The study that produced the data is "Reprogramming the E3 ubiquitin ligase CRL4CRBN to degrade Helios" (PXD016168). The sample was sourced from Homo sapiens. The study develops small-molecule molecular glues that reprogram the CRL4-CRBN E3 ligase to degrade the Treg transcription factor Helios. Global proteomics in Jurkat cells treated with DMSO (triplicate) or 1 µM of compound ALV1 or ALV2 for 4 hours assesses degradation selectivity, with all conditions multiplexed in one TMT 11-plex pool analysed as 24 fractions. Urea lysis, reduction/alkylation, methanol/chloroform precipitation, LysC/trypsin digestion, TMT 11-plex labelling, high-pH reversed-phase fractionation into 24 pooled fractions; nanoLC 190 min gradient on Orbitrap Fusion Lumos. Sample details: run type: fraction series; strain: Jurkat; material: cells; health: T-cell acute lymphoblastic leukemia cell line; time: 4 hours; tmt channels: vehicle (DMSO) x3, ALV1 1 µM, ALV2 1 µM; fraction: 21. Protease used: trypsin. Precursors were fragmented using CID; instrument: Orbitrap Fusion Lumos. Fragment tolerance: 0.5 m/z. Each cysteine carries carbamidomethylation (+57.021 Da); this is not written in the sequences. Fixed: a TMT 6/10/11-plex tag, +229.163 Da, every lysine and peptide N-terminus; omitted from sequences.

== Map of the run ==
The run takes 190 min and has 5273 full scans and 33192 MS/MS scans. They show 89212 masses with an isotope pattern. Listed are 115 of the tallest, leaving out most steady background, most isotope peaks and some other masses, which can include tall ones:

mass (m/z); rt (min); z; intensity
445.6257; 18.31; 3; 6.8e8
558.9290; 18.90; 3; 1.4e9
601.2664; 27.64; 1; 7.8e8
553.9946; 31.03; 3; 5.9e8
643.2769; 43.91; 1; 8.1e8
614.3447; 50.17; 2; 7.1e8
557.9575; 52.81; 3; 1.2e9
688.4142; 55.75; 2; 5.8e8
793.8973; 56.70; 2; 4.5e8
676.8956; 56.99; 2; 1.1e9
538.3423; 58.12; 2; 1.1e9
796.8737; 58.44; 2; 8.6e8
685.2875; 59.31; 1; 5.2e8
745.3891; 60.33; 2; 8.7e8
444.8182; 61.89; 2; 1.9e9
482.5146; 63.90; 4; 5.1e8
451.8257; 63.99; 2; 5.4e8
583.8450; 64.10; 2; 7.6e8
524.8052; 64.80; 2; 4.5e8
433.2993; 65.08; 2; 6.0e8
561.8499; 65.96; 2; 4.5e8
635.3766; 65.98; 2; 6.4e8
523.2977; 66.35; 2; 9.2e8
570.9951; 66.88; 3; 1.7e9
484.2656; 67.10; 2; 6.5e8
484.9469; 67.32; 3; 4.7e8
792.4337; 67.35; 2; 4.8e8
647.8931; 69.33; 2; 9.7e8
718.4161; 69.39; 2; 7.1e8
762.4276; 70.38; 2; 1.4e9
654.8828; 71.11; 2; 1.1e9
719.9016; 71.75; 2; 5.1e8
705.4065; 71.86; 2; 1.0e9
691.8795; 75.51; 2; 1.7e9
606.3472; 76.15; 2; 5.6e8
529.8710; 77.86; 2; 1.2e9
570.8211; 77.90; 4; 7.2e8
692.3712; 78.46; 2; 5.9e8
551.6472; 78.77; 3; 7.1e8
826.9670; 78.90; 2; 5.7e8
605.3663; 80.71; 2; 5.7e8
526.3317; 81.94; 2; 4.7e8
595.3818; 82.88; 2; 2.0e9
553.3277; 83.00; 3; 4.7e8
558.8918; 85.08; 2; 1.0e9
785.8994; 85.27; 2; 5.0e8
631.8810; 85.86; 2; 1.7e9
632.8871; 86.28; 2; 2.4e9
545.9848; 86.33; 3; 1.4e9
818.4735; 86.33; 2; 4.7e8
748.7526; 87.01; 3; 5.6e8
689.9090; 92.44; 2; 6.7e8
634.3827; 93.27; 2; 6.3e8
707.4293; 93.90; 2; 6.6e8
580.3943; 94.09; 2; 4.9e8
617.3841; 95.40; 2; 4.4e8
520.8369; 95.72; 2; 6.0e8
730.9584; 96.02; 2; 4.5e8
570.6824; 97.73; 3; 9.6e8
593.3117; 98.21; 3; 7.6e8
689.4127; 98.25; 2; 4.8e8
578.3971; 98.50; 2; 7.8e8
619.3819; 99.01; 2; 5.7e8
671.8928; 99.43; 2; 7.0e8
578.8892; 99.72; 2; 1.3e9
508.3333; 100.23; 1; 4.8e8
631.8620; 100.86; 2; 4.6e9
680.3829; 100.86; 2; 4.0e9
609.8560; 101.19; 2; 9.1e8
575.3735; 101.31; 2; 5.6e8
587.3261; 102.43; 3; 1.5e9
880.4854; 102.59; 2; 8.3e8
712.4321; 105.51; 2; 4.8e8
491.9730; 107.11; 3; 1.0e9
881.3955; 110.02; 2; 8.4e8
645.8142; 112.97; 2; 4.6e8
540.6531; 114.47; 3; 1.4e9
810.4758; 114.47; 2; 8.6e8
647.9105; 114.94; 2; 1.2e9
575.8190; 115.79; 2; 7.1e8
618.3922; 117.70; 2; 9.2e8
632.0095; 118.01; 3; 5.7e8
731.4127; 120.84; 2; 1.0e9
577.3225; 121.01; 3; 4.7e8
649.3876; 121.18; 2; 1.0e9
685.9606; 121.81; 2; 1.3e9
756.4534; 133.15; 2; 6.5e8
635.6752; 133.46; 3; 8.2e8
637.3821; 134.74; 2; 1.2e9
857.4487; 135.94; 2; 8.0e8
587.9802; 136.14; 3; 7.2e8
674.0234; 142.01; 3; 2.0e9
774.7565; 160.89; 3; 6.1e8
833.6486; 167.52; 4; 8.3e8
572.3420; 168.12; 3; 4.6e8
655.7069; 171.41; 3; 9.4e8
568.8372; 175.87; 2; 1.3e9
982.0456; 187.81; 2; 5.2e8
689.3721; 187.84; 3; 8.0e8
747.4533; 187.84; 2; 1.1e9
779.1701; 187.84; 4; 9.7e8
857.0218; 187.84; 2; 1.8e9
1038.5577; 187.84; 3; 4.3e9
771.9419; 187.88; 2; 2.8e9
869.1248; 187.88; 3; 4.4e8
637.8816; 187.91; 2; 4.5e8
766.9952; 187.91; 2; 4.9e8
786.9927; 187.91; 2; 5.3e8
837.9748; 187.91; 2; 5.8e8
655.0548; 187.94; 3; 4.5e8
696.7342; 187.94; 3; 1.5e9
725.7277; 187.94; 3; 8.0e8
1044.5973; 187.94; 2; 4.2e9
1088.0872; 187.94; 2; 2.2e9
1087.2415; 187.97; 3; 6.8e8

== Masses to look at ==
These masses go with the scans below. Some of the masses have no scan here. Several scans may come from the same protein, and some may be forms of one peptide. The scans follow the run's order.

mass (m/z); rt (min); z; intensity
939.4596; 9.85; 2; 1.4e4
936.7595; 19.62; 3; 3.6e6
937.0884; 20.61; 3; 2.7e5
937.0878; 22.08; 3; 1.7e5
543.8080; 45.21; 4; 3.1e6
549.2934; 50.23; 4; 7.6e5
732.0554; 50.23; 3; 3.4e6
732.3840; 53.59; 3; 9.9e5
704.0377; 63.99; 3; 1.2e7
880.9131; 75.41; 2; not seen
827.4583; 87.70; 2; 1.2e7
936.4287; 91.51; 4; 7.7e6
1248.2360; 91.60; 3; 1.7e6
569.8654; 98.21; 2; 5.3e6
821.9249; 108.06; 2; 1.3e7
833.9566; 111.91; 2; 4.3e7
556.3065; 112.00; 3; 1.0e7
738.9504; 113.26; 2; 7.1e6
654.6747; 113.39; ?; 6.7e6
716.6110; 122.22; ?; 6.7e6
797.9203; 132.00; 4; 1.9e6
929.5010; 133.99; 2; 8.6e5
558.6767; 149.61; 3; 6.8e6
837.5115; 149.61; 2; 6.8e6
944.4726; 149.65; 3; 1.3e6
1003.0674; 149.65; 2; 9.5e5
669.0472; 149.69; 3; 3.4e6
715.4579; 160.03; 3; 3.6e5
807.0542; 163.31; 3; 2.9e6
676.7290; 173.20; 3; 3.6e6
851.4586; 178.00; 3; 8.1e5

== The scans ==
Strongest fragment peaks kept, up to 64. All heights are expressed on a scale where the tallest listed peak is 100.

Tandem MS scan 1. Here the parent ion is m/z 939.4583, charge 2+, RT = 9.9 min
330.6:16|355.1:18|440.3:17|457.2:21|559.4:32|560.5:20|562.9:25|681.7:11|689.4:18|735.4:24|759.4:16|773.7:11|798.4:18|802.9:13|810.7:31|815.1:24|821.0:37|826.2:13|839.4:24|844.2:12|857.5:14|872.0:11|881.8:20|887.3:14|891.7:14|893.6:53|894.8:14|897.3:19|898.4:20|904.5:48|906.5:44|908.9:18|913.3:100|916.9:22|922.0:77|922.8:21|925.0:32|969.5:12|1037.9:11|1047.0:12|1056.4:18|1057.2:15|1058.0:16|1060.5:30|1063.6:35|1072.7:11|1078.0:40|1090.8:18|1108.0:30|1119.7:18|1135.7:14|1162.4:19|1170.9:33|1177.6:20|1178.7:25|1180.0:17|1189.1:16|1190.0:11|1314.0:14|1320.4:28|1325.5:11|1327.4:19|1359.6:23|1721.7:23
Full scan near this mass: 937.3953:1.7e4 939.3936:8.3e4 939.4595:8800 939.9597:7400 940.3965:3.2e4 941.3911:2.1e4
Top hit: no peptide assigned

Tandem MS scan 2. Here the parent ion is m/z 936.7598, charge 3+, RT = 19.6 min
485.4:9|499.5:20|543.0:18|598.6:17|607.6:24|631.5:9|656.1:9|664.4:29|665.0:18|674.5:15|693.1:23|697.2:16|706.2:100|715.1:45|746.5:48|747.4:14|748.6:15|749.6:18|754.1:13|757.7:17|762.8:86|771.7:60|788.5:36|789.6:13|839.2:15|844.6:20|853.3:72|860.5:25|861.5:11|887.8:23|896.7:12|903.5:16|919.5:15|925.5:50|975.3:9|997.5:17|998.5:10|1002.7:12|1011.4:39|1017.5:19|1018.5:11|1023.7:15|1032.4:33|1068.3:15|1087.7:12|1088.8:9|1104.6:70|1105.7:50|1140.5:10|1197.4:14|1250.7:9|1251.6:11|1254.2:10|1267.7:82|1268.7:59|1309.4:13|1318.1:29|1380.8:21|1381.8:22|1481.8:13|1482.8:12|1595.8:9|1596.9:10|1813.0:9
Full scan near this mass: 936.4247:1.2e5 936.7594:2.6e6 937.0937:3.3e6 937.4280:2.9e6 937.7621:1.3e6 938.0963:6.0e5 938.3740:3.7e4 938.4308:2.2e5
Top hit: NASEDNHSENTLYSNDNGSNLQR
Confidence: 99%
Protein: Serum response factor-binding protein 1 (SRFBP1, Q8NEF9)
Fragment assignments: 485.4 -> b3-17, 499.5 -> b7(2+), 543.0 -> b8(2+), 607.6 -> b9(2+), 631.5 -> b4, 664.4 -> b10(2+), 674.5 -> y6, 706.2 -> b11-18(2+), 715.1 -> b11(2+), 746.5 -> b5, 747.4 -> b5 M+1, 771.7 -> b12(2+), 788.5 -> y7, 789.6 -> y7 M+1, 853.3 -> b13(2+), 860.5 -> b6, 861.5 -> b6 M+1, 896.7 -> b14(2+), 903.5 -> y8, 975.3 -> y17(2+), 997.5 -> b7, 998.5 -> b7 M+1, 1011.4 -> b16(2+), 1017.5 -> y9, 1018.5 -> y9 M+1, 1032.4 -> y18(2+), 1068.3 -> b17(2+), 1087.7 -> b18-18(2+) or y10-17, 1104.6 -> y10, 1105.7 -> y10 M+1, 1197.4 -> b20(2+) or y21(2+), 1250.7 -> y11-17, 1267.7 -> y11, 1268.7 -> y11 M+1, 1380.8 -> y12, 1381.8 -> y12 M+1, 1481.8 -> y13, 1482.8 -> y13 M+1, 1595.8 -> y14, 1596.9 -> y14 M+1

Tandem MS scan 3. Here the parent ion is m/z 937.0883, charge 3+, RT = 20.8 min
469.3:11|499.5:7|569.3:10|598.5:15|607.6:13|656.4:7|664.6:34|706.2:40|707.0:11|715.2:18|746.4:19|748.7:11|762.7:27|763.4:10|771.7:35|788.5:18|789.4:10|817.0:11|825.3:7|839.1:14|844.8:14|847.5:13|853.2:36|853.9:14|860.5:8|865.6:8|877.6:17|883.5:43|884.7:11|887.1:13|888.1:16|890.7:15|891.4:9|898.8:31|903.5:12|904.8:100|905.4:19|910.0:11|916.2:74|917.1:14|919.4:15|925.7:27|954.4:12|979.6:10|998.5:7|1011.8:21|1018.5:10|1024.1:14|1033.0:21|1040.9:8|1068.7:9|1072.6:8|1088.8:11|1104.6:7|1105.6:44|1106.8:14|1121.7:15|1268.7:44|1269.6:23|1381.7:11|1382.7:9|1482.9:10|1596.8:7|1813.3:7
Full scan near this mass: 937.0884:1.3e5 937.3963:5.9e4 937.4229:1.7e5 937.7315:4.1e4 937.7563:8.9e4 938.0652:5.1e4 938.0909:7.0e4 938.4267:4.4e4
Top hit: NASEDNHSENTLYSNDN(deam)GSNLQR
Confidence: 50%
Not ruled out: NASEDNHSENTLYSN(deam)DNGSNLQR [45%]
Same sequence; the site is what is uncertain.
Protein: Serum response factor-binding protein 1 (SRFBP1, Q8NEF9)
Fragment assignments, taking the likeliest candidate: 499.5 -> b7(2+), 607.6 -> b9(2+), 656.4 -> y6-18, 664.6 -> b10(2+), 706.2 -> b11-18(2+), 715.2 -> b11(2+), 746.4 -> b5, 762.7 -> b12-18(2+), 771.7 -> b12(2+), 853.2 -> b13(2+), 860.5 -> b6, 904.8 -> y8, 979.6 -> b7-18, 1018.5 -> y9, 1033.0 -> y18(2+), 1068.7 -> b17(2+), 1105.6 -> y10, 1106.8 -> y10 M+1, 1268.7 -> y11, 1269.6 -> y11 M+1, 1381.7 -> y12, 1382.7 -> y12 M+1, 1482.9 -> y13, 1596.8 -> y14

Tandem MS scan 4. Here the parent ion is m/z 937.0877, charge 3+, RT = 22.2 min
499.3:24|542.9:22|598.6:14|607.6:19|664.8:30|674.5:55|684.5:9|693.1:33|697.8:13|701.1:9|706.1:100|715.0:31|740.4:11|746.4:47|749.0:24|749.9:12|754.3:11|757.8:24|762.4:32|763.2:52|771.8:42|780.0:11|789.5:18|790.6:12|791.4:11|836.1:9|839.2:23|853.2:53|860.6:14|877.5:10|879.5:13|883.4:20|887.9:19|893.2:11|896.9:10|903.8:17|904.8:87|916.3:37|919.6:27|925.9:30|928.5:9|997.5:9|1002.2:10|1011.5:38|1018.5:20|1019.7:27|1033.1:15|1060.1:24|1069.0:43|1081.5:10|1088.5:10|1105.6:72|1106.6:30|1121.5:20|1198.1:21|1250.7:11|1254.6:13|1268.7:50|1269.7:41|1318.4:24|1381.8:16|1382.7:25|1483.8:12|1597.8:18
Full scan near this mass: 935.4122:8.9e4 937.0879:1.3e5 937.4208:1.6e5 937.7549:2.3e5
Relative to scan 2, this peptide measures about 0.98 Da heavier. The peaks in common include that scan's b7, b7(2+), b8(2+), b9(2+), b11(2+), b12(2+), b13(2+) and y6.
Top hit: NASEDNHSENTLYSNDN(deam)GSNLQR
Confidence: 90%
Protein: Serum response factor-binding protein 1 (SRFBP1, Q8NEF9)
Fragment assignments: 499.3 -> b7(2+), 542.9 -> b8(2+), 607.6 -> b9(2+), 674.5 -> y6, 706.1 -> b11-18(2+), 715.0 -> b11(2+), 746.4 -> b5, 771.8 -> b12(2+), 789.5 -> y7, 790.6 -> y7 M+1, 853.2 -> b13(2+), 860.6 -> b6, 997.5 -> b7, 1002.2 -> b16-18(2+), 1018.5 -> y9, 1105.6 -> y10, 1106.6 -> y10 M+1, 1268.7 -> y11, 1269.7 -> y11 M+1, 1318.4 -> b22(2+), 1381.8 -> y12

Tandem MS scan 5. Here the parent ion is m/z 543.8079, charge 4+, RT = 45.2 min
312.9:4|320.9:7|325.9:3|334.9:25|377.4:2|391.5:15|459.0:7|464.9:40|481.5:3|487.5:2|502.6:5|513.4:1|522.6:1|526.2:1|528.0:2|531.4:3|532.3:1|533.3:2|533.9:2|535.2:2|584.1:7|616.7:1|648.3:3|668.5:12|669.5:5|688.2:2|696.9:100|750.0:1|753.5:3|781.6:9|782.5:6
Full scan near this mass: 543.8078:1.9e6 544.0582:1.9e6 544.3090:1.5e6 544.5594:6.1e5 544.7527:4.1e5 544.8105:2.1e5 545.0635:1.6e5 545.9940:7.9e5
Top hit: VTTHIPQTPVRPETPNR
Confidence: 99%
Protein: Transcription initiation factor TFIID subunit 3 (TAF3, Q5VWG9)
Fragment assignments: 334.9 -> b4(2+), 391.5 -> b5(2+), 464.9 -> y12(3+), 531.4 -> b3, 532.3 -> b3 M+1, 584.1 -> y10(2+), 668.5 -> b4, 669.5 -> b4 M+1, 696.9 -> y12(2+), 781.6 -> b5, 782.5 -> b5 M+1

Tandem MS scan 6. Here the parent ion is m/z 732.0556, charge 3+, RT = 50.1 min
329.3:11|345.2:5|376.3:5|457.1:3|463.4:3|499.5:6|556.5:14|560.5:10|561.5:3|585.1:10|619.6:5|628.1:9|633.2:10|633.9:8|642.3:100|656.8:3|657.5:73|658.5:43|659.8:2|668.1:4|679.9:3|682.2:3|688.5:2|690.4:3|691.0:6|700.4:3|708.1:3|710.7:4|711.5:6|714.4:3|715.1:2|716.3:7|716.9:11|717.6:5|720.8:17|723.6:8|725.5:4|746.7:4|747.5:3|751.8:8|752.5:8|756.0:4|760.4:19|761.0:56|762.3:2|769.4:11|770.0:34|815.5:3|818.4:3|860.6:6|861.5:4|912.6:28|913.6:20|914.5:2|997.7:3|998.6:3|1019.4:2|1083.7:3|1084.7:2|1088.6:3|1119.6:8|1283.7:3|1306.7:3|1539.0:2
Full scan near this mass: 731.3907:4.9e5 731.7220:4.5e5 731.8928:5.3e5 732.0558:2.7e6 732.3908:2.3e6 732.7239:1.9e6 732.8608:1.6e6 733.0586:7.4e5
Top hit: DLSISDHNGNPSAPPSK
Confidence: 99%
Protein: Protein FAM53B (FAM53B, Q14153)
Fragment assignments: 329.3 -> y4(2+), 345.2 -> b1, 376.3 -> y1, 463.4 -> y2, 499.5 -> b7(2+), 556.5 -> b8(2+), 560.5 -> y3, 561.5 -> y3 M+1, 585.1 -> b9(2+), 633.2 -> b10-18(2+), 642.3 -> b10(2+), 657.5 -> y4, 668.1 -> y11(2+), 690.4 -> b11(2+), 711.5 -> y5-17, 815.5 -> y6, 860.6 -> b6, 861.5 -> b6 M+1, 912.6 -> y7, 913.6 -> y7 M+1, 997.7 -> b7, 1083.7 -> y9

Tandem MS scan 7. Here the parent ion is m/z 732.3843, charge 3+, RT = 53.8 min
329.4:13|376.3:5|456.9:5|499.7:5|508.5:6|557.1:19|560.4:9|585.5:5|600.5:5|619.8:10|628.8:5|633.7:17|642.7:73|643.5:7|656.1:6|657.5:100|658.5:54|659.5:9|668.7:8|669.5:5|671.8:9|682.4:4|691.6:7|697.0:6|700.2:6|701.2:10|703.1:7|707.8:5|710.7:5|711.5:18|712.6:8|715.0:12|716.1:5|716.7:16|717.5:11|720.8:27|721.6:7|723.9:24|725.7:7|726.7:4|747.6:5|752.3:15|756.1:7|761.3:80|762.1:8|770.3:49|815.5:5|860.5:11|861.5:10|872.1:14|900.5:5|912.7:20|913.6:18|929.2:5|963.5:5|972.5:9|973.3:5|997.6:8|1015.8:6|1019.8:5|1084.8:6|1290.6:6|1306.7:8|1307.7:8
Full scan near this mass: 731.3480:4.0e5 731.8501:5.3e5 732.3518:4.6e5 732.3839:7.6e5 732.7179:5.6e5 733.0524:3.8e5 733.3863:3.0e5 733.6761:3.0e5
Compared with scan 6, this peptide measures about 0.99 Da heavier. Recurring here: scan 6's b9(2+), b10(2+), y1, y3, y4, y4(2+), y6 and y7.
Top hit: DLSISDHN(deam)GNPSAPPSK
Confidence: 90%
Not ruled out: DLSISDHNGN(deam)PSAPPSK [5%]
Same sequence; the site is what is uncertain.
Protein: Protein FAM53B (FAM53B, Q14153)
Fragment assignments, taking the likeliest candidate: 329.4 -> y4(2+), 376.3 -> y1, 456.9 -> y7(2+), 557.1 -> b8(2+), 560.4 -> y3, 585.5 -> b9(2+), 642.7 -> b10(2+), 657.5 -> y4, 711.5 -> y5-17, 712.6 -> y5-17 M+1, 717.5 -> a5 or y12-17(2+), 770.3 -> b13(2+), 815.5 -> y6, 860.5 -> b6, 912.7 -> y7, 997.6 -> b7

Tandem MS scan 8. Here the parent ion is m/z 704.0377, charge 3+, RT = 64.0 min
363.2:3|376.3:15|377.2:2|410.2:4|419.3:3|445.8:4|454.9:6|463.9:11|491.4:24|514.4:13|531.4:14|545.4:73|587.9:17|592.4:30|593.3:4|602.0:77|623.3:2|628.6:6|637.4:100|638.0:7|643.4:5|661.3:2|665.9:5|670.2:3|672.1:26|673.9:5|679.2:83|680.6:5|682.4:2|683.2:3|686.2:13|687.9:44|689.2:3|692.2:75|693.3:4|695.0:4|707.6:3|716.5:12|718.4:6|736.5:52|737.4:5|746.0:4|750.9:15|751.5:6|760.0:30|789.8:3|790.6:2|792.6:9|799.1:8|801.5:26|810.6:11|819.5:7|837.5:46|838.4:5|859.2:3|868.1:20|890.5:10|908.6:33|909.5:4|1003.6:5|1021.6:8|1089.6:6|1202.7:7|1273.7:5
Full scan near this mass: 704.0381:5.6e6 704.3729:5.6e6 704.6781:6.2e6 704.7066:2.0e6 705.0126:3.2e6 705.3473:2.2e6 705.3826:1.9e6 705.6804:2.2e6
Top hit: FHPNSNYLATGSTDK
Confidence: 99%
Protein: TAF5-like RNA polymerase II p300/CBP-associated factor-associated factor 65 kDa subunit 5L (TAF5L, O75529)
Fragment assignments: 363.2 -> b4(2+), 376.3 -> y1, 419.3 -> y6(2+), 463.9 -> b6(2+), 491.4 -> y2, 514.4 -> b2, 545.4 -> b7(2+), 592.4 -> y3, 593.3 -> y3 M+1, 602.0 -> b8(2+), 637.4 -> b9(2+), 661.3 -> y4-18, 687.9 -> b10(2+), 716.5 -> b11(2+), 718.4 -> y5-18, 736.5 -> y5, 737.4 -> y5 M+1, 760.0 -> b12(2+), 799.1 -> y13(2+), 801.5 -> b13-18(2+), 810.6 -> b13(2+), 819.5 -> y6-18, 837.5 -> y6, 838.4 -> y6 M+1, 890.5 -> y7-18, 908.6 -> y7, 1003.6 -> y8-18, 1021.6 -> y8, 1089.6 -> b7, 1202.7 -> b8, 1273.7 -> b9

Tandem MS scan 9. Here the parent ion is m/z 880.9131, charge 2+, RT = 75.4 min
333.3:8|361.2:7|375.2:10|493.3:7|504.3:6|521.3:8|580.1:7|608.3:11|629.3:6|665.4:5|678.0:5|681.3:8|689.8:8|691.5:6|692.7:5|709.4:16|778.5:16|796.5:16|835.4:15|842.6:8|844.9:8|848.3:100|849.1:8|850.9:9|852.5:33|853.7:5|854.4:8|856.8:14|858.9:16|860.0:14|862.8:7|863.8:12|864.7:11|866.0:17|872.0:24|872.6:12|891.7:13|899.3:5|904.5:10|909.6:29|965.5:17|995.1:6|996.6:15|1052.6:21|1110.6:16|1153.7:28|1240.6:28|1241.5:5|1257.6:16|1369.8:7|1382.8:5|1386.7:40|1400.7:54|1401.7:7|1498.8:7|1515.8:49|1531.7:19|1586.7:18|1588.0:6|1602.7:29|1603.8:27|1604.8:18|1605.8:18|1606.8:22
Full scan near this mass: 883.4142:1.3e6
Top hit: MCSTSISNFEEAR
Confidence: 99%
Protein: Protein GUCD1 (GUCD1, Q96NT3)
Fragment assignments: 333.3 -> a1, 361.2 -> b1, 375.2 -> y3, 493.3 -> a2, 504.3 -> y4, 521.3 -> b2, 608.3 -> b3, 681.3 -> a4, 691.5 -> b4-18, 709.4 -> b4, 778.5 -> b5-18, 796.5 -> b5, 835.4 -> y7-17, 852.5 -> y7, 853.7 -> y7 M+1, 872.0 -> p-18(2+), 909.6 -> b6, 965.5 -> y8, 996.6 -> b7, 1052.6 -> y9, 1110.6 -> b8, 1153.7 -> y10, 1240.6 -> y11, 1241.5 -> y11 M+1, 1257.6 -> b9, 1369.8 -> b10-17, 1382.8 -> y12-18, 1386.7 -> b10, 1400.7 -> y12, 1401.7 -> y12 M+1, 1498.8 -> b11-17, 1515.8 -> b11, 1586.7 -> b12

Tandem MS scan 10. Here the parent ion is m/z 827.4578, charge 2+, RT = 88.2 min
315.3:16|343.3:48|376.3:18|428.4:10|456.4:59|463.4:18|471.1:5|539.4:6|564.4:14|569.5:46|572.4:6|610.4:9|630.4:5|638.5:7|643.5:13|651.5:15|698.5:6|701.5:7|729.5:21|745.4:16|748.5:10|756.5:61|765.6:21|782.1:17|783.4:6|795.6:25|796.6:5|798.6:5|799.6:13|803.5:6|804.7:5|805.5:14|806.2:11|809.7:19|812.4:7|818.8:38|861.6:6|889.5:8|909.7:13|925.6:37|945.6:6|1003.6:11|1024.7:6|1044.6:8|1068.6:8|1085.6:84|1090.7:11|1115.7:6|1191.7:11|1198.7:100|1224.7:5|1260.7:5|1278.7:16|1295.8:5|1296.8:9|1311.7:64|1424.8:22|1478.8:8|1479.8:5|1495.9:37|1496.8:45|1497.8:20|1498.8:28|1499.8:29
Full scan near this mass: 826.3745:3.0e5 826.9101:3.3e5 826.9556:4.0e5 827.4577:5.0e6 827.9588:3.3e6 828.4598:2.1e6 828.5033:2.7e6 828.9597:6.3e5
Top hit: LILCCNSTSK
Confidence: 99%
Protein: Replication factor C subunit 3 (RFC3, P40938)
Fragment assignments: 315.3 -> a1, 343.3 -> b1, 376.3 -> y1, 428.4 -> a2, 456.4 -> b2, 463.4 -> y2, 564.4 -> y3, 569.5 -> b3, 651.5 -> y4, 701.5 -> a4, 729.5 -> b4, 748.5 -> y5-17, 765.6 -> y5, 818.8 -> p-18(2+), 861.6 -> a5, 889.5 -> b5, 925.6 -> y6, 1003.6 -> b6, 1068.6 -> y7-17, 1085.6 -> y7, 1090.7 -> b7, 1191.7 -> b8, 1198.7 -> y8, 1260.7 -> b9-18, 1278.7 -> b9, 1311.7 -> y9

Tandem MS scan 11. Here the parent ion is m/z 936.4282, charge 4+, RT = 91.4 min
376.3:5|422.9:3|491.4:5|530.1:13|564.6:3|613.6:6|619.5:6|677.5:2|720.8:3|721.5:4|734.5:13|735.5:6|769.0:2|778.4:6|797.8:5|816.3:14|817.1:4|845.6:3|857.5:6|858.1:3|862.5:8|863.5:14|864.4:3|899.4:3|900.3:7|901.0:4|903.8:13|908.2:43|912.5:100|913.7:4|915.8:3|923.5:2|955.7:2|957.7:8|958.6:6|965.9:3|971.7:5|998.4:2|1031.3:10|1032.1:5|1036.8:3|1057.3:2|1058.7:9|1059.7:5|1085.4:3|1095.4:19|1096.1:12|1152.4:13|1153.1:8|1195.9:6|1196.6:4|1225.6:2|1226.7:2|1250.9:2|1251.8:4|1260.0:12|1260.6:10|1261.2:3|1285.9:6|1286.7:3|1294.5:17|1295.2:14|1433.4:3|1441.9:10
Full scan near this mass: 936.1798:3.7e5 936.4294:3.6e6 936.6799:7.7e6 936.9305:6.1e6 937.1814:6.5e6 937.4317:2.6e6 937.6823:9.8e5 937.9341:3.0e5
Top hit: EGETQGVAFEHESPADFQNSQS(ph)PVQDQDK
Confidence: 95%
Protein: RNA-binding protein 6 (RBM6, P78332)
Fragment assignments: 376.3 -> y1, 491.4 -> y2, 530.1 -> y7(2+), 564.6 -> y8-98(2+), 613.6 -> y8(2+), 619.5 -> y3, 677.5 -> y9(2+), 734.5 -> y4, 735.5 -> y4 M+1, 816.3 -> b13(2+), 845.6 -> y5-17, 862.5 -> y5, 957.7 -> b16(2+), 1031.3 -> b17(2+), 1057.3 -> y16(2+), 1058.7 -> y7, 1059.7 -> y7 M+1, 1095.4 -> b18(2+), 1152.4 -> b19(2+), 1225.6 -> y8, 1226.7 -> y8 M+1, 1260.0 -> b21(2+), 1260.6 -> b10-17, 1294.5 -> b22-98(2+)

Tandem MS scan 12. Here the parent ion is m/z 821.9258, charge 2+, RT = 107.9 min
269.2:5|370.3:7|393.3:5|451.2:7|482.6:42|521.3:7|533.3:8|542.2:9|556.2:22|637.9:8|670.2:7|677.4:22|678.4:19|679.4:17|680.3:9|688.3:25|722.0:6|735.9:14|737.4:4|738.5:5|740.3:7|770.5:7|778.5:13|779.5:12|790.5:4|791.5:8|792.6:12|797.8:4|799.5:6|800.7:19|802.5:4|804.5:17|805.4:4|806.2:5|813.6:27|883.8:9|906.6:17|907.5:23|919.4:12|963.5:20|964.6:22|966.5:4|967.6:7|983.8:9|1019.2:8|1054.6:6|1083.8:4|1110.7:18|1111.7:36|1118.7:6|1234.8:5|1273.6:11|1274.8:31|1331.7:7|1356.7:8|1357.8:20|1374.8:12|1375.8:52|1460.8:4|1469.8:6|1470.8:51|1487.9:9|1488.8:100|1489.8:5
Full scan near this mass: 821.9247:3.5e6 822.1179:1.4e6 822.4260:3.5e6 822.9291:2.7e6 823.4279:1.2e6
Top hit: YQGVTQGFYTIH
Confidence: 99%
Protein: WD repeat-containing protein 26 (WDR26, Q9H7D7)
Fragment assignments: 269.2 -> y2, 370.3 -> y3, 393.3 -> b1, 521.3 -> b2, 533.3 -> y4, 677.4 -> b4, 737.4 -> y6, 778.5 -> b5, 906.6 -> b6, 963.5 -> b7, 966.5 -> y8, 1110.7 -> b8, 1273.6 -> b9, 1356.7 -> b10-18, 1357.8 -> b10-17, 1374.8 -> b10, 1469.8 -> b11-18, 1470.8 -> b11-17, 1487.9 -> b11

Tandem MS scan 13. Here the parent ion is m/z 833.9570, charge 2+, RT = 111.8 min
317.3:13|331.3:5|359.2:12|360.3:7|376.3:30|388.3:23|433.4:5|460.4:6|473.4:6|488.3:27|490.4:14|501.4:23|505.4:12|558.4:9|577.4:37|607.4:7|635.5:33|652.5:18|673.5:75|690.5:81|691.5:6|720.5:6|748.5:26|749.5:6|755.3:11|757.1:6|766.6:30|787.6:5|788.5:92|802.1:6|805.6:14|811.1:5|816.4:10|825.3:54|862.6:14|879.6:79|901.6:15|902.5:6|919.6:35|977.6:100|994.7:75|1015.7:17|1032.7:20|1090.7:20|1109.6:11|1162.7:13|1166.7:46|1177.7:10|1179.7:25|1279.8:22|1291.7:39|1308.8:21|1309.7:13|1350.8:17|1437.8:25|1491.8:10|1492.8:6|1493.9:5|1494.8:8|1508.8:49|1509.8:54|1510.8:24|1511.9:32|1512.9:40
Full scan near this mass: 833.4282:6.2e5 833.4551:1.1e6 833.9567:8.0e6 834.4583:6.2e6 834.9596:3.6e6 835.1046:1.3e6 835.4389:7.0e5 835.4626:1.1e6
Top hit: SALGDDINFEK
Confidence: 99%
Protein: Serum response factor-binding protein 1 (SRFBP1, Q8NEF9)
Fragment assignments: 317.3 -> b1, 376.3 -> y1, 388.3 -> b2, 473.4 -> a3, 488.3 -> y2-17, 501.4 -> b3, 505.4 -> y2, 558.4 -> b4, 635.5 -> y3-17, 652.5 -> y3, 673.5 -> b5, 748.5 -> y4-18, 766.6 -> y4, 788.5 -> b6, 825.3 -> p-18(2+), 862.6 -> y5-17, 879.6 -> y5, 901.6 -> b7, 902.5 -> b7 M+1, 977.6 -> y6-17, 994.7 -> y6, 1015.7 -> b8, 1109.6 -> y7, 1162.7 -> b9, 1166.7 -> y8, 1279.8 -> y9, 1291.7 -> b10, 1350.8 -> y10

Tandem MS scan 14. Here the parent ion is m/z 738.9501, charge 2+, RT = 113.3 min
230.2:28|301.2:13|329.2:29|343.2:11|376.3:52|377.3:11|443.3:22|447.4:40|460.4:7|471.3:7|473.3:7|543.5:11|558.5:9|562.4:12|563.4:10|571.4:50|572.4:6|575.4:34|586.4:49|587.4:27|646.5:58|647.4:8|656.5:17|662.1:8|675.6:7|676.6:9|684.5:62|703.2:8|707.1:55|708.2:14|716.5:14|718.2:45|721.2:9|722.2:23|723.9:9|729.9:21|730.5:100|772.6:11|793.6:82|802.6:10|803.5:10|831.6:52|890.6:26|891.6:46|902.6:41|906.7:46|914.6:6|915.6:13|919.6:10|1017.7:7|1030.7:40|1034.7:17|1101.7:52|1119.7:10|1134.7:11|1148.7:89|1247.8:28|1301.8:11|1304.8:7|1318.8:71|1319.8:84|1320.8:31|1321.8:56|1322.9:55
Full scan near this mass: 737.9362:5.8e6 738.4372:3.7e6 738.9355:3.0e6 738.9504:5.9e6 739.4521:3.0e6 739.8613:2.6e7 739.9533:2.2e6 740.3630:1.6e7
Top hit: VNQLFAQAK
Confidence: 99%
Protein: Protein GUCD1 (GUCD1, Q96NT3)
Fragment assignments: 301.2 -> a1, 329.2 -> b1, 376.3 -> y1, 377.3 -> y1 M+1, 443.3 -> b2, 447.4 -> y2, 543.5 -> a3, 571.4 -> b3, 572.4 -> b3 M+1, 575.4 -> y3, 646.5 -> y4, 647.4 -> y4 M+1, 656.5 -> a4, 684.5 -> b4, 729.9 -> p-18(2+), 793.6 -> y5, 803.5 -> a5, 831.6 -> b5, 902.6 -> b6, 906.7 -> y6, 1017.7 -> y7-17, 1030.7 -> b7, 1034.7 -> y7, 1101.7 -> b8, 1148.7 -> y8

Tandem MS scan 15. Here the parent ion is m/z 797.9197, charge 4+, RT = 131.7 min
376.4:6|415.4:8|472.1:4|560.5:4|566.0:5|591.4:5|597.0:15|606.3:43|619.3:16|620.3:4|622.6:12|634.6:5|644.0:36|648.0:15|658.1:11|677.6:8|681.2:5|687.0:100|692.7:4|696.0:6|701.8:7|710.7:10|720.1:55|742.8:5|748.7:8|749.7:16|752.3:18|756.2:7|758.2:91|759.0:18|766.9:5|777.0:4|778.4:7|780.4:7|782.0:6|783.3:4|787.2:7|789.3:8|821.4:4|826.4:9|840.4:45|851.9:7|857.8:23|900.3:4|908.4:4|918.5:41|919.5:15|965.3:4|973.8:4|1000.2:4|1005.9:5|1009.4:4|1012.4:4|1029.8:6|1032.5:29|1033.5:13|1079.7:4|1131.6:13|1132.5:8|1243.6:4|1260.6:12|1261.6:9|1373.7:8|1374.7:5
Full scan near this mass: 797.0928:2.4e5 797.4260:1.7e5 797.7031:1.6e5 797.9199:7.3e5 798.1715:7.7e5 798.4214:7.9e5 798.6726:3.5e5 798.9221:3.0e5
Top hit: KIEISTIASNYHLEVNPSDAGNSDR
Confidence: 99%
Protein: Replication factor C subunit 3 (RFC3, P40938)
Fragment assignments: 415.4 -> b3(2+), 472.1 -> b4(2+), 566.0 -> b6(2+), 597.0 -> y16(3+), 606.3 -> b12(3+), 619.3 -> y6, 620.3 -> y6 M+1, 622.6 -> b7(2+), 644.0 -> b13(3+), 658.1 -> b8(2+), 687.0 -> b14(3+) or y19(3+), 720.1 -> b15(3+), 749.7 -> b10-18(2+) or y21(3+), 758.2 -> b16(3+), 821.4 -> y8, 840.4 -> b11(2+), 857.8 -> b19(3+), 918.5 -> y9, 919.5 -> y9 M+1, 1032.5 -> y10, 1033.5 -> y10 M+1, 1131.6 -> y11, 1132.5 -> y11 M+1, 1260.6 -> y12, 1261.6 -> y12 M+1, 1373.7 -> y13, 1374.7 -> y13 M+1

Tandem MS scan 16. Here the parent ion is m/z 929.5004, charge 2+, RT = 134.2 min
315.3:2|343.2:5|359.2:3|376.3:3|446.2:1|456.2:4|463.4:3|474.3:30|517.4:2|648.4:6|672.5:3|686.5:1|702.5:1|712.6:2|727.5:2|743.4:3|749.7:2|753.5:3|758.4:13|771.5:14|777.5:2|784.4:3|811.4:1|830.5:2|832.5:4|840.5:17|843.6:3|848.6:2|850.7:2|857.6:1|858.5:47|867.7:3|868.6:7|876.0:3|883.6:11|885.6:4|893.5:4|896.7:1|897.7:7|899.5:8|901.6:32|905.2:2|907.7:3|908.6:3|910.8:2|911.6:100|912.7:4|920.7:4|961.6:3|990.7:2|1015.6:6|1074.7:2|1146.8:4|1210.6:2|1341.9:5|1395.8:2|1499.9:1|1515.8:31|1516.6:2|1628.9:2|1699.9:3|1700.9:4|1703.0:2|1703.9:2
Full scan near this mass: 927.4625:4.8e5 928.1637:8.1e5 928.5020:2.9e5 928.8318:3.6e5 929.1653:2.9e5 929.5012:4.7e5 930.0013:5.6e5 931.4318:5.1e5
Top hit: LPGSQMFGYGQSK
Confidence: 99%
Protein: RNA-binding protein 6 (RBM6, P78332)
Fragment assignments: 315.3 -> a1, 343.2 -> b1, 359.2 -> y1-17, 376.3 -> y1, 463.4 -> y2, 648.4 -> y4, 712.6 -> b5, 758.4 -> y12(2+), 811.4 -> y5, 843.6 -> b6, 868.6 -> y6, 920.7 -> p-18(2+), 990.7 -> b7, 1015.6 -> y7, 1146.8 -> y8, 1210.6 -> b9, 1395.8 -> b11, 1515.8 -> y12, 1516.6 -> y12 M+1

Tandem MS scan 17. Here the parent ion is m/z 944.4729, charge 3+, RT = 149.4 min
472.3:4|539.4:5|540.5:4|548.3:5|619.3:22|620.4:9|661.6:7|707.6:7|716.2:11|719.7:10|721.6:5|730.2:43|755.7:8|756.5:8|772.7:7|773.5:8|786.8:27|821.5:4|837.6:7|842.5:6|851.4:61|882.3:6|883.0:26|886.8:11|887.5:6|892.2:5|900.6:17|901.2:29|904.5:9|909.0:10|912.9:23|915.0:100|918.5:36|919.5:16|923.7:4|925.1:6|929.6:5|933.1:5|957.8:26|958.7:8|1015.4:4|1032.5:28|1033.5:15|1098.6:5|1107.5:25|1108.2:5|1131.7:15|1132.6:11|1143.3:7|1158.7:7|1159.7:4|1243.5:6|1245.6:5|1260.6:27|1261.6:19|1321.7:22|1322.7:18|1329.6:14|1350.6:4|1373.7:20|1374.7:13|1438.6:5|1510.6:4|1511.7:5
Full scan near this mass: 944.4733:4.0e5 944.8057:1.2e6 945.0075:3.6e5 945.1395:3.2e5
Against scan 15, this peptide measures about 357.25 Da lighter. Recurring here: that scan's y6, y8, y9, y10, y11, y12 and y13.
Top hit: IEISTIASNYHLEVNPSDAGNSDR
Confidence: 99%
Protein: Replication factor C subunit 3 (RFC3, P40938)
Fragment assignments: 472.3 -> b2, 548.3 -> y5, 619.3 -> y6, 620.4 -> y6 M+1, 730.2 -> b11(2+), 773.5 -> b5, 786.8 -> b12(2+), 821.5 -> y8, 837.6 -> y15(2+), 851.4 -> b13(2+), 900.6 -> b14(2+), 918.5 -> y9, 919.5 -> y9 M+1, 957.8 -> b15(2+), 1032.5 -> y10, 1033.5 -> y10 M+1, 1107.5 -> b18(2+), 1131.7 -> y11, 1132.6 -> y11 M+1, 1158.7 -> b9, 1159.7 -> b9 M+1, 1260.6 -> y12, 1261.6 -> y12 M+1, 1321.7 -> b10, 1322.7 -> b10 M+1, 1329.6 -> b23(2+), 1373.7 -> y13, 1374.7 -> y13 M+1, 1510.6 -> y14, 1511.7 -> y14 M+1

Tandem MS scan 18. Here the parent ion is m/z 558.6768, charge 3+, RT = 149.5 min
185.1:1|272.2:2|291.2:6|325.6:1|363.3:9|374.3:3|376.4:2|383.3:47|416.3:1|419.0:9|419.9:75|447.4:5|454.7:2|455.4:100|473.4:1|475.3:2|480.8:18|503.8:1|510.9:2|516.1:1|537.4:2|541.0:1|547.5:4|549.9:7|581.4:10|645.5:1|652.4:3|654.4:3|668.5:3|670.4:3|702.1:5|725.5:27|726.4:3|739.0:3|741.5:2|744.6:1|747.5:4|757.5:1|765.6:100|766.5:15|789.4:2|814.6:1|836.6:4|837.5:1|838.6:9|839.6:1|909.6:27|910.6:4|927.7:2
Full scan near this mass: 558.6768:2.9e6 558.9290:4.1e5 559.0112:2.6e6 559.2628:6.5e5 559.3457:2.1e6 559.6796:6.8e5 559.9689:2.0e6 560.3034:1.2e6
Top hit: VEPVALAPSPVIPR
Confidence: 99%
Protein: Transcription initiation factor TFIID subunit 3 (TAF3, Q5VWG9)
Fragment assignments: 272.2 -> y2, 291.2 -> y5(2+), 363.3 -> b5(2+), 374.3 -> y7-18(2+), 383.3 -> y7(2+), 419.0 -> y8(2+), 419.9 -> b6(2+), 455.4 -> b7(2+), 475.3 -> y9(2+), 537.4 -> b3-18, 547.5 -> b9(2+), 581.4 -> y5, 654.4 -> b4, 668.5 -> y6, 702.1 -> b12(2+), 725.5 -> b5, 726.4 -> b5 M+1, 747.5 -> y7-18, 765.6 -> y7, 766.5 -> y7 M+1, 836.6 -> y8, 837.5 -> y8 M+1, 838.6 -> b6, 839.6 -> b6 M+1, 909.6 -> b7, 910.6 -> b7 M+1

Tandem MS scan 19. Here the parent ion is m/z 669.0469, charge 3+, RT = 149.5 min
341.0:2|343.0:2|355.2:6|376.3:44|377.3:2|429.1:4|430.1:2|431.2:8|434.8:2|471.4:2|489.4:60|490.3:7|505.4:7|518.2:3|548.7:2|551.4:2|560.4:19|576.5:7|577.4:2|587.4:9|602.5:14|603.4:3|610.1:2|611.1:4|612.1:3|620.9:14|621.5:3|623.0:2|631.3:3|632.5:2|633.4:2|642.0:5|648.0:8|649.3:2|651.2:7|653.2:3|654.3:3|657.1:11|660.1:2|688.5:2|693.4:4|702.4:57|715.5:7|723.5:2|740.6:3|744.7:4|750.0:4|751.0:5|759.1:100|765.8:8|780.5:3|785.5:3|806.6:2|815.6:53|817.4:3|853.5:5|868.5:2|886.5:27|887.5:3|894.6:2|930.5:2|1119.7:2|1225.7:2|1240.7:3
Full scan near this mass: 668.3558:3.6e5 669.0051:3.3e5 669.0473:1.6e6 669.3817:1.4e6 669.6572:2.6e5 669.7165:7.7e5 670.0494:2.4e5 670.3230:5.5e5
Top hit: DLEPTTPQEYILK
Confidence: 99%
Protein: Intraflagellar transport protein 56 (IFT56, A0AVF1)
Fragment assignments: 376.3 -> y1, 377.3 -> y1 M+1, 434.8 -> b6-18(2+), 489.4 -> y2, 490.3 -> y2 M+1, 560.4 -> y7(2+), 587.4 -> b3, 602.5 -> y3, 603.4 -> y3 M+1, 611.1 -> y8(2+), 620.9 -> b9(2+), 693.4 -> b10-18(2+), 702.4 -> b10(2+), 750.0 -> b11-18(2+), 759.1 -> b11(2+), 785.5 -> b5, 815.6 -> b12(2+), 868.5 -> b6-18, 886.5 -> b6, 887.5 -> b6 M+1, 894.6 -> y5, 1119.7 -> y7, 1240.7 -> b9

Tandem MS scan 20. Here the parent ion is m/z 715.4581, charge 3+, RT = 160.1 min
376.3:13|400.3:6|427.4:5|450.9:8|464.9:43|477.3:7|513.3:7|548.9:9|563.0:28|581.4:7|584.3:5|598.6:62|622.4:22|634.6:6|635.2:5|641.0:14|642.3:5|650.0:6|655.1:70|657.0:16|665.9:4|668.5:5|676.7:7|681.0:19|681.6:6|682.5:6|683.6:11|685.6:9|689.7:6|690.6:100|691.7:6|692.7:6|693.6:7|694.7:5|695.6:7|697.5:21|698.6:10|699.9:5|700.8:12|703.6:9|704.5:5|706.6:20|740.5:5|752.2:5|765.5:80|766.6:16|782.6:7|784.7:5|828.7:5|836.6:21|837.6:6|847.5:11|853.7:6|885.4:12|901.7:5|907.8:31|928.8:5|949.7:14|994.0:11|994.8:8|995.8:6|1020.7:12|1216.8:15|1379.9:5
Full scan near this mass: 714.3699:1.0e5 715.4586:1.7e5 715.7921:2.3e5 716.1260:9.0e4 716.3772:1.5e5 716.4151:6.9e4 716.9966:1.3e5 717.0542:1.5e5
Compared with scan 18, this peptide measures about 470.34 Da heavier. Shared peaks include that scan's y5, y6, y7 and y8. Shifted by that mass, divided by the ion's charge: scan 18's b5(2+) to 598.6 (b7(2+) here), b6(2+) to 655.1 (b8(2+) here), b7 to 1379.9 (b9 here), b7(2+) to 690.6 (b9(2+) here).
Top hit: IKVEPVALAPSPVIPR
Confidence: 99%
Protein: Transcription initiation factor TFIID subunit 3 (TAF3, Q5VWG9)
Fragment assignments: 464.9 -> b4(2+), 563.0 -> b6(2+), 581.4 -> y5, 598.6 -> b7(2+), 655.1 -> b8(2+), 668.5 -> y6, 681.6 -> b9-18(2+), 683.6 -> b2-17, 690.6 -> b9(2+), 765.5 -> y7, 766.6 -> y7 M+1, 836.6 -> y8, 837.6 -> y8 M+1, 901.7 -> y15(2+), 928.8 -> b4, 949.7 -> y9, 1020.7 -> y10, 1216.8 -> y12, 1379.9 -> b9

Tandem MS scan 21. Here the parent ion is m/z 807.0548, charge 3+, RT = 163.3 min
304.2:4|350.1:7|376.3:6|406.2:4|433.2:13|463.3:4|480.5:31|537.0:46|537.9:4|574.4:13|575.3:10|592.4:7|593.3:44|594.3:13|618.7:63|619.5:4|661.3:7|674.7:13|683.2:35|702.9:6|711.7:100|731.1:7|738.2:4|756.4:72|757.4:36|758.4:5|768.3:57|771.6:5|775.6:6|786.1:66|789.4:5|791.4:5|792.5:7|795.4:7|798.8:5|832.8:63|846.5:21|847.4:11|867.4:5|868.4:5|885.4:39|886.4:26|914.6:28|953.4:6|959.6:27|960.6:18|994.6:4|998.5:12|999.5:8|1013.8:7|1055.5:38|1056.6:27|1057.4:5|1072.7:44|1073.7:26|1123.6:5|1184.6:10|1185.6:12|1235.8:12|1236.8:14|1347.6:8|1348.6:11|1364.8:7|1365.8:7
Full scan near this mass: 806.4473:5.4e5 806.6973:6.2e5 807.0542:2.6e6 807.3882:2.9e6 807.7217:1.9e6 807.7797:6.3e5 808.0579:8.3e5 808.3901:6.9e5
Top hit: CLASGQILYEGLEYCEER
Confidence: 99%
Protein: Protein ELYS (AHCTF1, Q8WYP5)
Fragment assignments: 304.2 -> y2, 433.2 -> y3, 480.5 -> b7(2+), 537.0 -> b8(2+), 574.4 -> b3, 593.3 -> y4, 594.3 -> y4 M+1, 618.7 -> b9(2+), 661.3 -> b4, 674.7 -> y10(2+), 683.2 -> b10(2+), 711.7 -> b11(2+), 731.1 -> y11(2+), 756.4 -> y5, 757.4 -> y5 M+1, 768.3 -> b12(2+), 832.8 -> b13(2+), 846.5 -> b6, 847.4 -> b6 M+1, 867.4 -> y6-18, 885.4 -> y6, 886.4 -> y6 M+1, 959.6 -> b7, 960.6 -> b7 M+1, 998.5 -> y7, 999.5 -> y7 M+1, 1055.5 -> y8, 1056.6 -> y8 M+1, 1072.7 -> b8, 1073.7 -> b8 M+1, 1184.6 -> y9, 1235.8 -> b9, 1347.6 -> y10, 1364.8 -> b10, 1365.8 -> b10 M+1

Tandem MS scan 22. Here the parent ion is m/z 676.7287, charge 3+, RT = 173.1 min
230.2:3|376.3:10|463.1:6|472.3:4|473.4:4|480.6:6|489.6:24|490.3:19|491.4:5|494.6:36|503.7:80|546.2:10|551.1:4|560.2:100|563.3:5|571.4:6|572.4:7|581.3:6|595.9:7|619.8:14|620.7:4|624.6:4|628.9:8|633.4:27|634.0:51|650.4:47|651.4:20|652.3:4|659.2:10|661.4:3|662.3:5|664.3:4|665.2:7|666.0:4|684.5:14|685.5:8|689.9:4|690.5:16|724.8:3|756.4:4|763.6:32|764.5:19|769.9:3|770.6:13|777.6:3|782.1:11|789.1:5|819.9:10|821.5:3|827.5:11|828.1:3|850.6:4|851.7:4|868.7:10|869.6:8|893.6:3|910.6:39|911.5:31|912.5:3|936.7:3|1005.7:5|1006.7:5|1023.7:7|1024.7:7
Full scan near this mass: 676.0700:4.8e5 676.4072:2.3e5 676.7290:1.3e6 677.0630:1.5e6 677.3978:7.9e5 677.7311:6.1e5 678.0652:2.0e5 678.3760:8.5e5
Top hit: IEVLPSHLFLCNK
Confidence: 99%
Protein: Volume-regulated anion channel subunit LRRC8C (LRRC8C, Q8TDW0)
Fragment assignments: 376.3 -> y1, 494.6 -> b7-18(2+), 503.7 -> b7(2+), 560.2 -> b8(2+), 571.4 -> b3, 633.4 -> y3-17 or b9(2+), 650.4 -> y3, 651.4 -> y3 M+1, 684.5 -> b4, 685.5 -> b4 M+1, 763.6 -> y4, 764.5 -> y4 M+1, 850.6 -> b6-18, 868.7 -> b6, 893.6 -> y5-17, 910.6 -> y5, 1005.7 -> b7, 1023.7 -> y6

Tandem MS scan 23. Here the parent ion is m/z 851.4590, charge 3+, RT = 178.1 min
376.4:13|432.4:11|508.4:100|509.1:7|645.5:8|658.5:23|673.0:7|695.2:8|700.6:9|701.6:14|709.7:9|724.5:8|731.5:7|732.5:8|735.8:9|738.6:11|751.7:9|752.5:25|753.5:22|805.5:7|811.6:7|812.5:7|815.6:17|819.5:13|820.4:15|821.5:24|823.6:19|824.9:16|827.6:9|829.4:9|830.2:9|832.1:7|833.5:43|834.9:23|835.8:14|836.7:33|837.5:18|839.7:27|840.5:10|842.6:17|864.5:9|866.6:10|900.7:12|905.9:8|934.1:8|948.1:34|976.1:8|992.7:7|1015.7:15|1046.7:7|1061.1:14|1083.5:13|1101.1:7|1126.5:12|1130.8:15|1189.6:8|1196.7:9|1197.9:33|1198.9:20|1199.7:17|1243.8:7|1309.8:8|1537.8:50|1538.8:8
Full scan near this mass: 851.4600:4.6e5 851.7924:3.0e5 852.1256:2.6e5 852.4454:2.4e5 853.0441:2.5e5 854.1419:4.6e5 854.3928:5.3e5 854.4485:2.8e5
Top hit: ACYELGCLLLDKPETVGR
Confidence: 99%
Protein: Tetratricopeptide repeat protein 39C (TTC39C, Q8N584)
Fragment assignments: 432.4 -> y4, 508.4 -> y7(2+), 658.5 -> y6, 735.8 -> y11(2+), 751.7 -> y17(3+), 815.6 -> y12(2+), 866.6 -> b5, 900.7 -> y14(2+), 948.1 -> b12(2+), 1015.7 -> y7, 1046.7 -> y16(2+), 1061.1 -> b14(2+), 1083.5 -> b7, 1130.8 -> y8, 1189.6 -> b17(2+), 1196.7 -> b8, 1243.8 -> y9, 1309.8 -> b9, 1537.8 -> b11, 1538.8 -> b11 M+1

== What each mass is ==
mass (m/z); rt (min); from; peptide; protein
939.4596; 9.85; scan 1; unknown; -
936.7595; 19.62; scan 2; NASEDNHSENTLYSNDNGSNLQR; SRFBP1
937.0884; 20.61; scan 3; NASEDNHSENTLYSNDN(deam)GSNLQR (site uncertain); SRFBP1
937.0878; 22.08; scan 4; NASEDNHSENTLYSNDN(deam)GSNLQR; SRFBP1
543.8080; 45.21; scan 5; VTTHIPQTPVRPETPNR; TAF3
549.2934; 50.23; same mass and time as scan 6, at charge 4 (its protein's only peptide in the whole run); DLSISDHNGNPSAPPSK; FAM53B (rests on one peptide)
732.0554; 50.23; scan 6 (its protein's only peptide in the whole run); DLSISDHNGNPSAPPSK; FAM53B (rests on one peptide)
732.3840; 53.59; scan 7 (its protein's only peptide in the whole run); DLSISDHN(deam)GNPSAPPSK (site uncertain); FAM53B (rests on one peptide)
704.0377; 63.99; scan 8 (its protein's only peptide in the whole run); FHPNSNYLATGSTDK; TAF5L (rests on one peptide)
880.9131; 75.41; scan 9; MCSTSISNFEEAR; GUCD1
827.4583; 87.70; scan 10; LILCCNSTSK; RFC3
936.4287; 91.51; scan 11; EGETQGVAFEHESPADFQNSQS(ph)PVQDQDK; RBM6
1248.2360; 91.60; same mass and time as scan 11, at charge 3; EGETQGVAFEHESPADFQNSQS(ph)PVQDQDK; RBM6
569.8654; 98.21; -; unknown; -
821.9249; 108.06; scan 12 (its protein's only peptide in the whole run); YQGVTQGFYTIH; WDR26 (rests on one peptide)
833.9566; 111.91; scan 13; SALGDDINFEK; SRFBP1
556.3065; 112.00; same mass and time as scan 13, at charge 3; SALGDDINFEK; SRFBP1
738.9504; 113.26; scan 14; VNQLFAQAK; GUCD1
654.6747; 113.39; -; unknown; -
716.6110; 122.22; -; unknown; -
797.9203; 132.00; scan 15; KIEISTIASNYHLEVNPSDAGNSDR; RFC3
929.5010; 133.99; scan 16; LPGSQMFGYGQSK; RBM6
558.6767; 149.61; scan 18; VEPVALAPSPVIPR; TAF3
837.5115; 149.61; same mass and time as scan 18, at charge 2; VEPVALAPSPVIPR; TAF3
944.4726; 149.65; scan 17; IEISTIASNYHLEVNPSDAGNSDR; RFC3
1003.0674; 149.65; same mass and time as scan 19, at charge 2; DLEPTTPQEYILK; IFT56
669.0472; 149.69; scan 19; DLEPTTPQEYILK; IFT56
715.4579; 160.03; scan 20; IKVEPVALAPSPVIPR; TAF3
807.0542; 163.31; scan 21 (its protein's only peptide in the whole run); CLASGQILYEGLEYCEER; AHCTF1 (rests on one peptide)
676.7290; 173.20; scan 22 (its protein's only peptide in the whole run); IEVLPSHLFLCNK; LRRC8C (rests on one peptide)
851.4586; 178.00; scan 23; ACYELGCLLLDKPETVGR; TTC39C

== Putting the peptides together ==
- Scans 2, 3, 4 and 13: 2 peptides of Serum response factor-binding protein 1 (SRFBP1, Q8NEF9). These scans cover residues 76-86 and 138-160 of its 429 residues.
- Scans 5, 18 and 20: 3 peptides of Transcription initiation factor TFIID subunit 3 (TAF3, Q5VWG9). These scans cover residues 326-342 and 745-760 of its 929 residues.
- Scans 9 and 14: 2 peptides of Protein GUCD1 (GUCD1, Q96NT3). These scans cover residues 112-120 and 212-224 of its 240 residues.
- Scans 10, 15 and 17: 3 peptides of Replication factor C subunit 3 (RFC3, P40938). These scans cover residues 81-105 and 161-170 of its 356 residues.
- Scans 11 and 16: 2 peptides of RNA-binding protein 6 (RBM6, P78332). These scans cover residues 341-369 and 413-425 of its 1123 residues.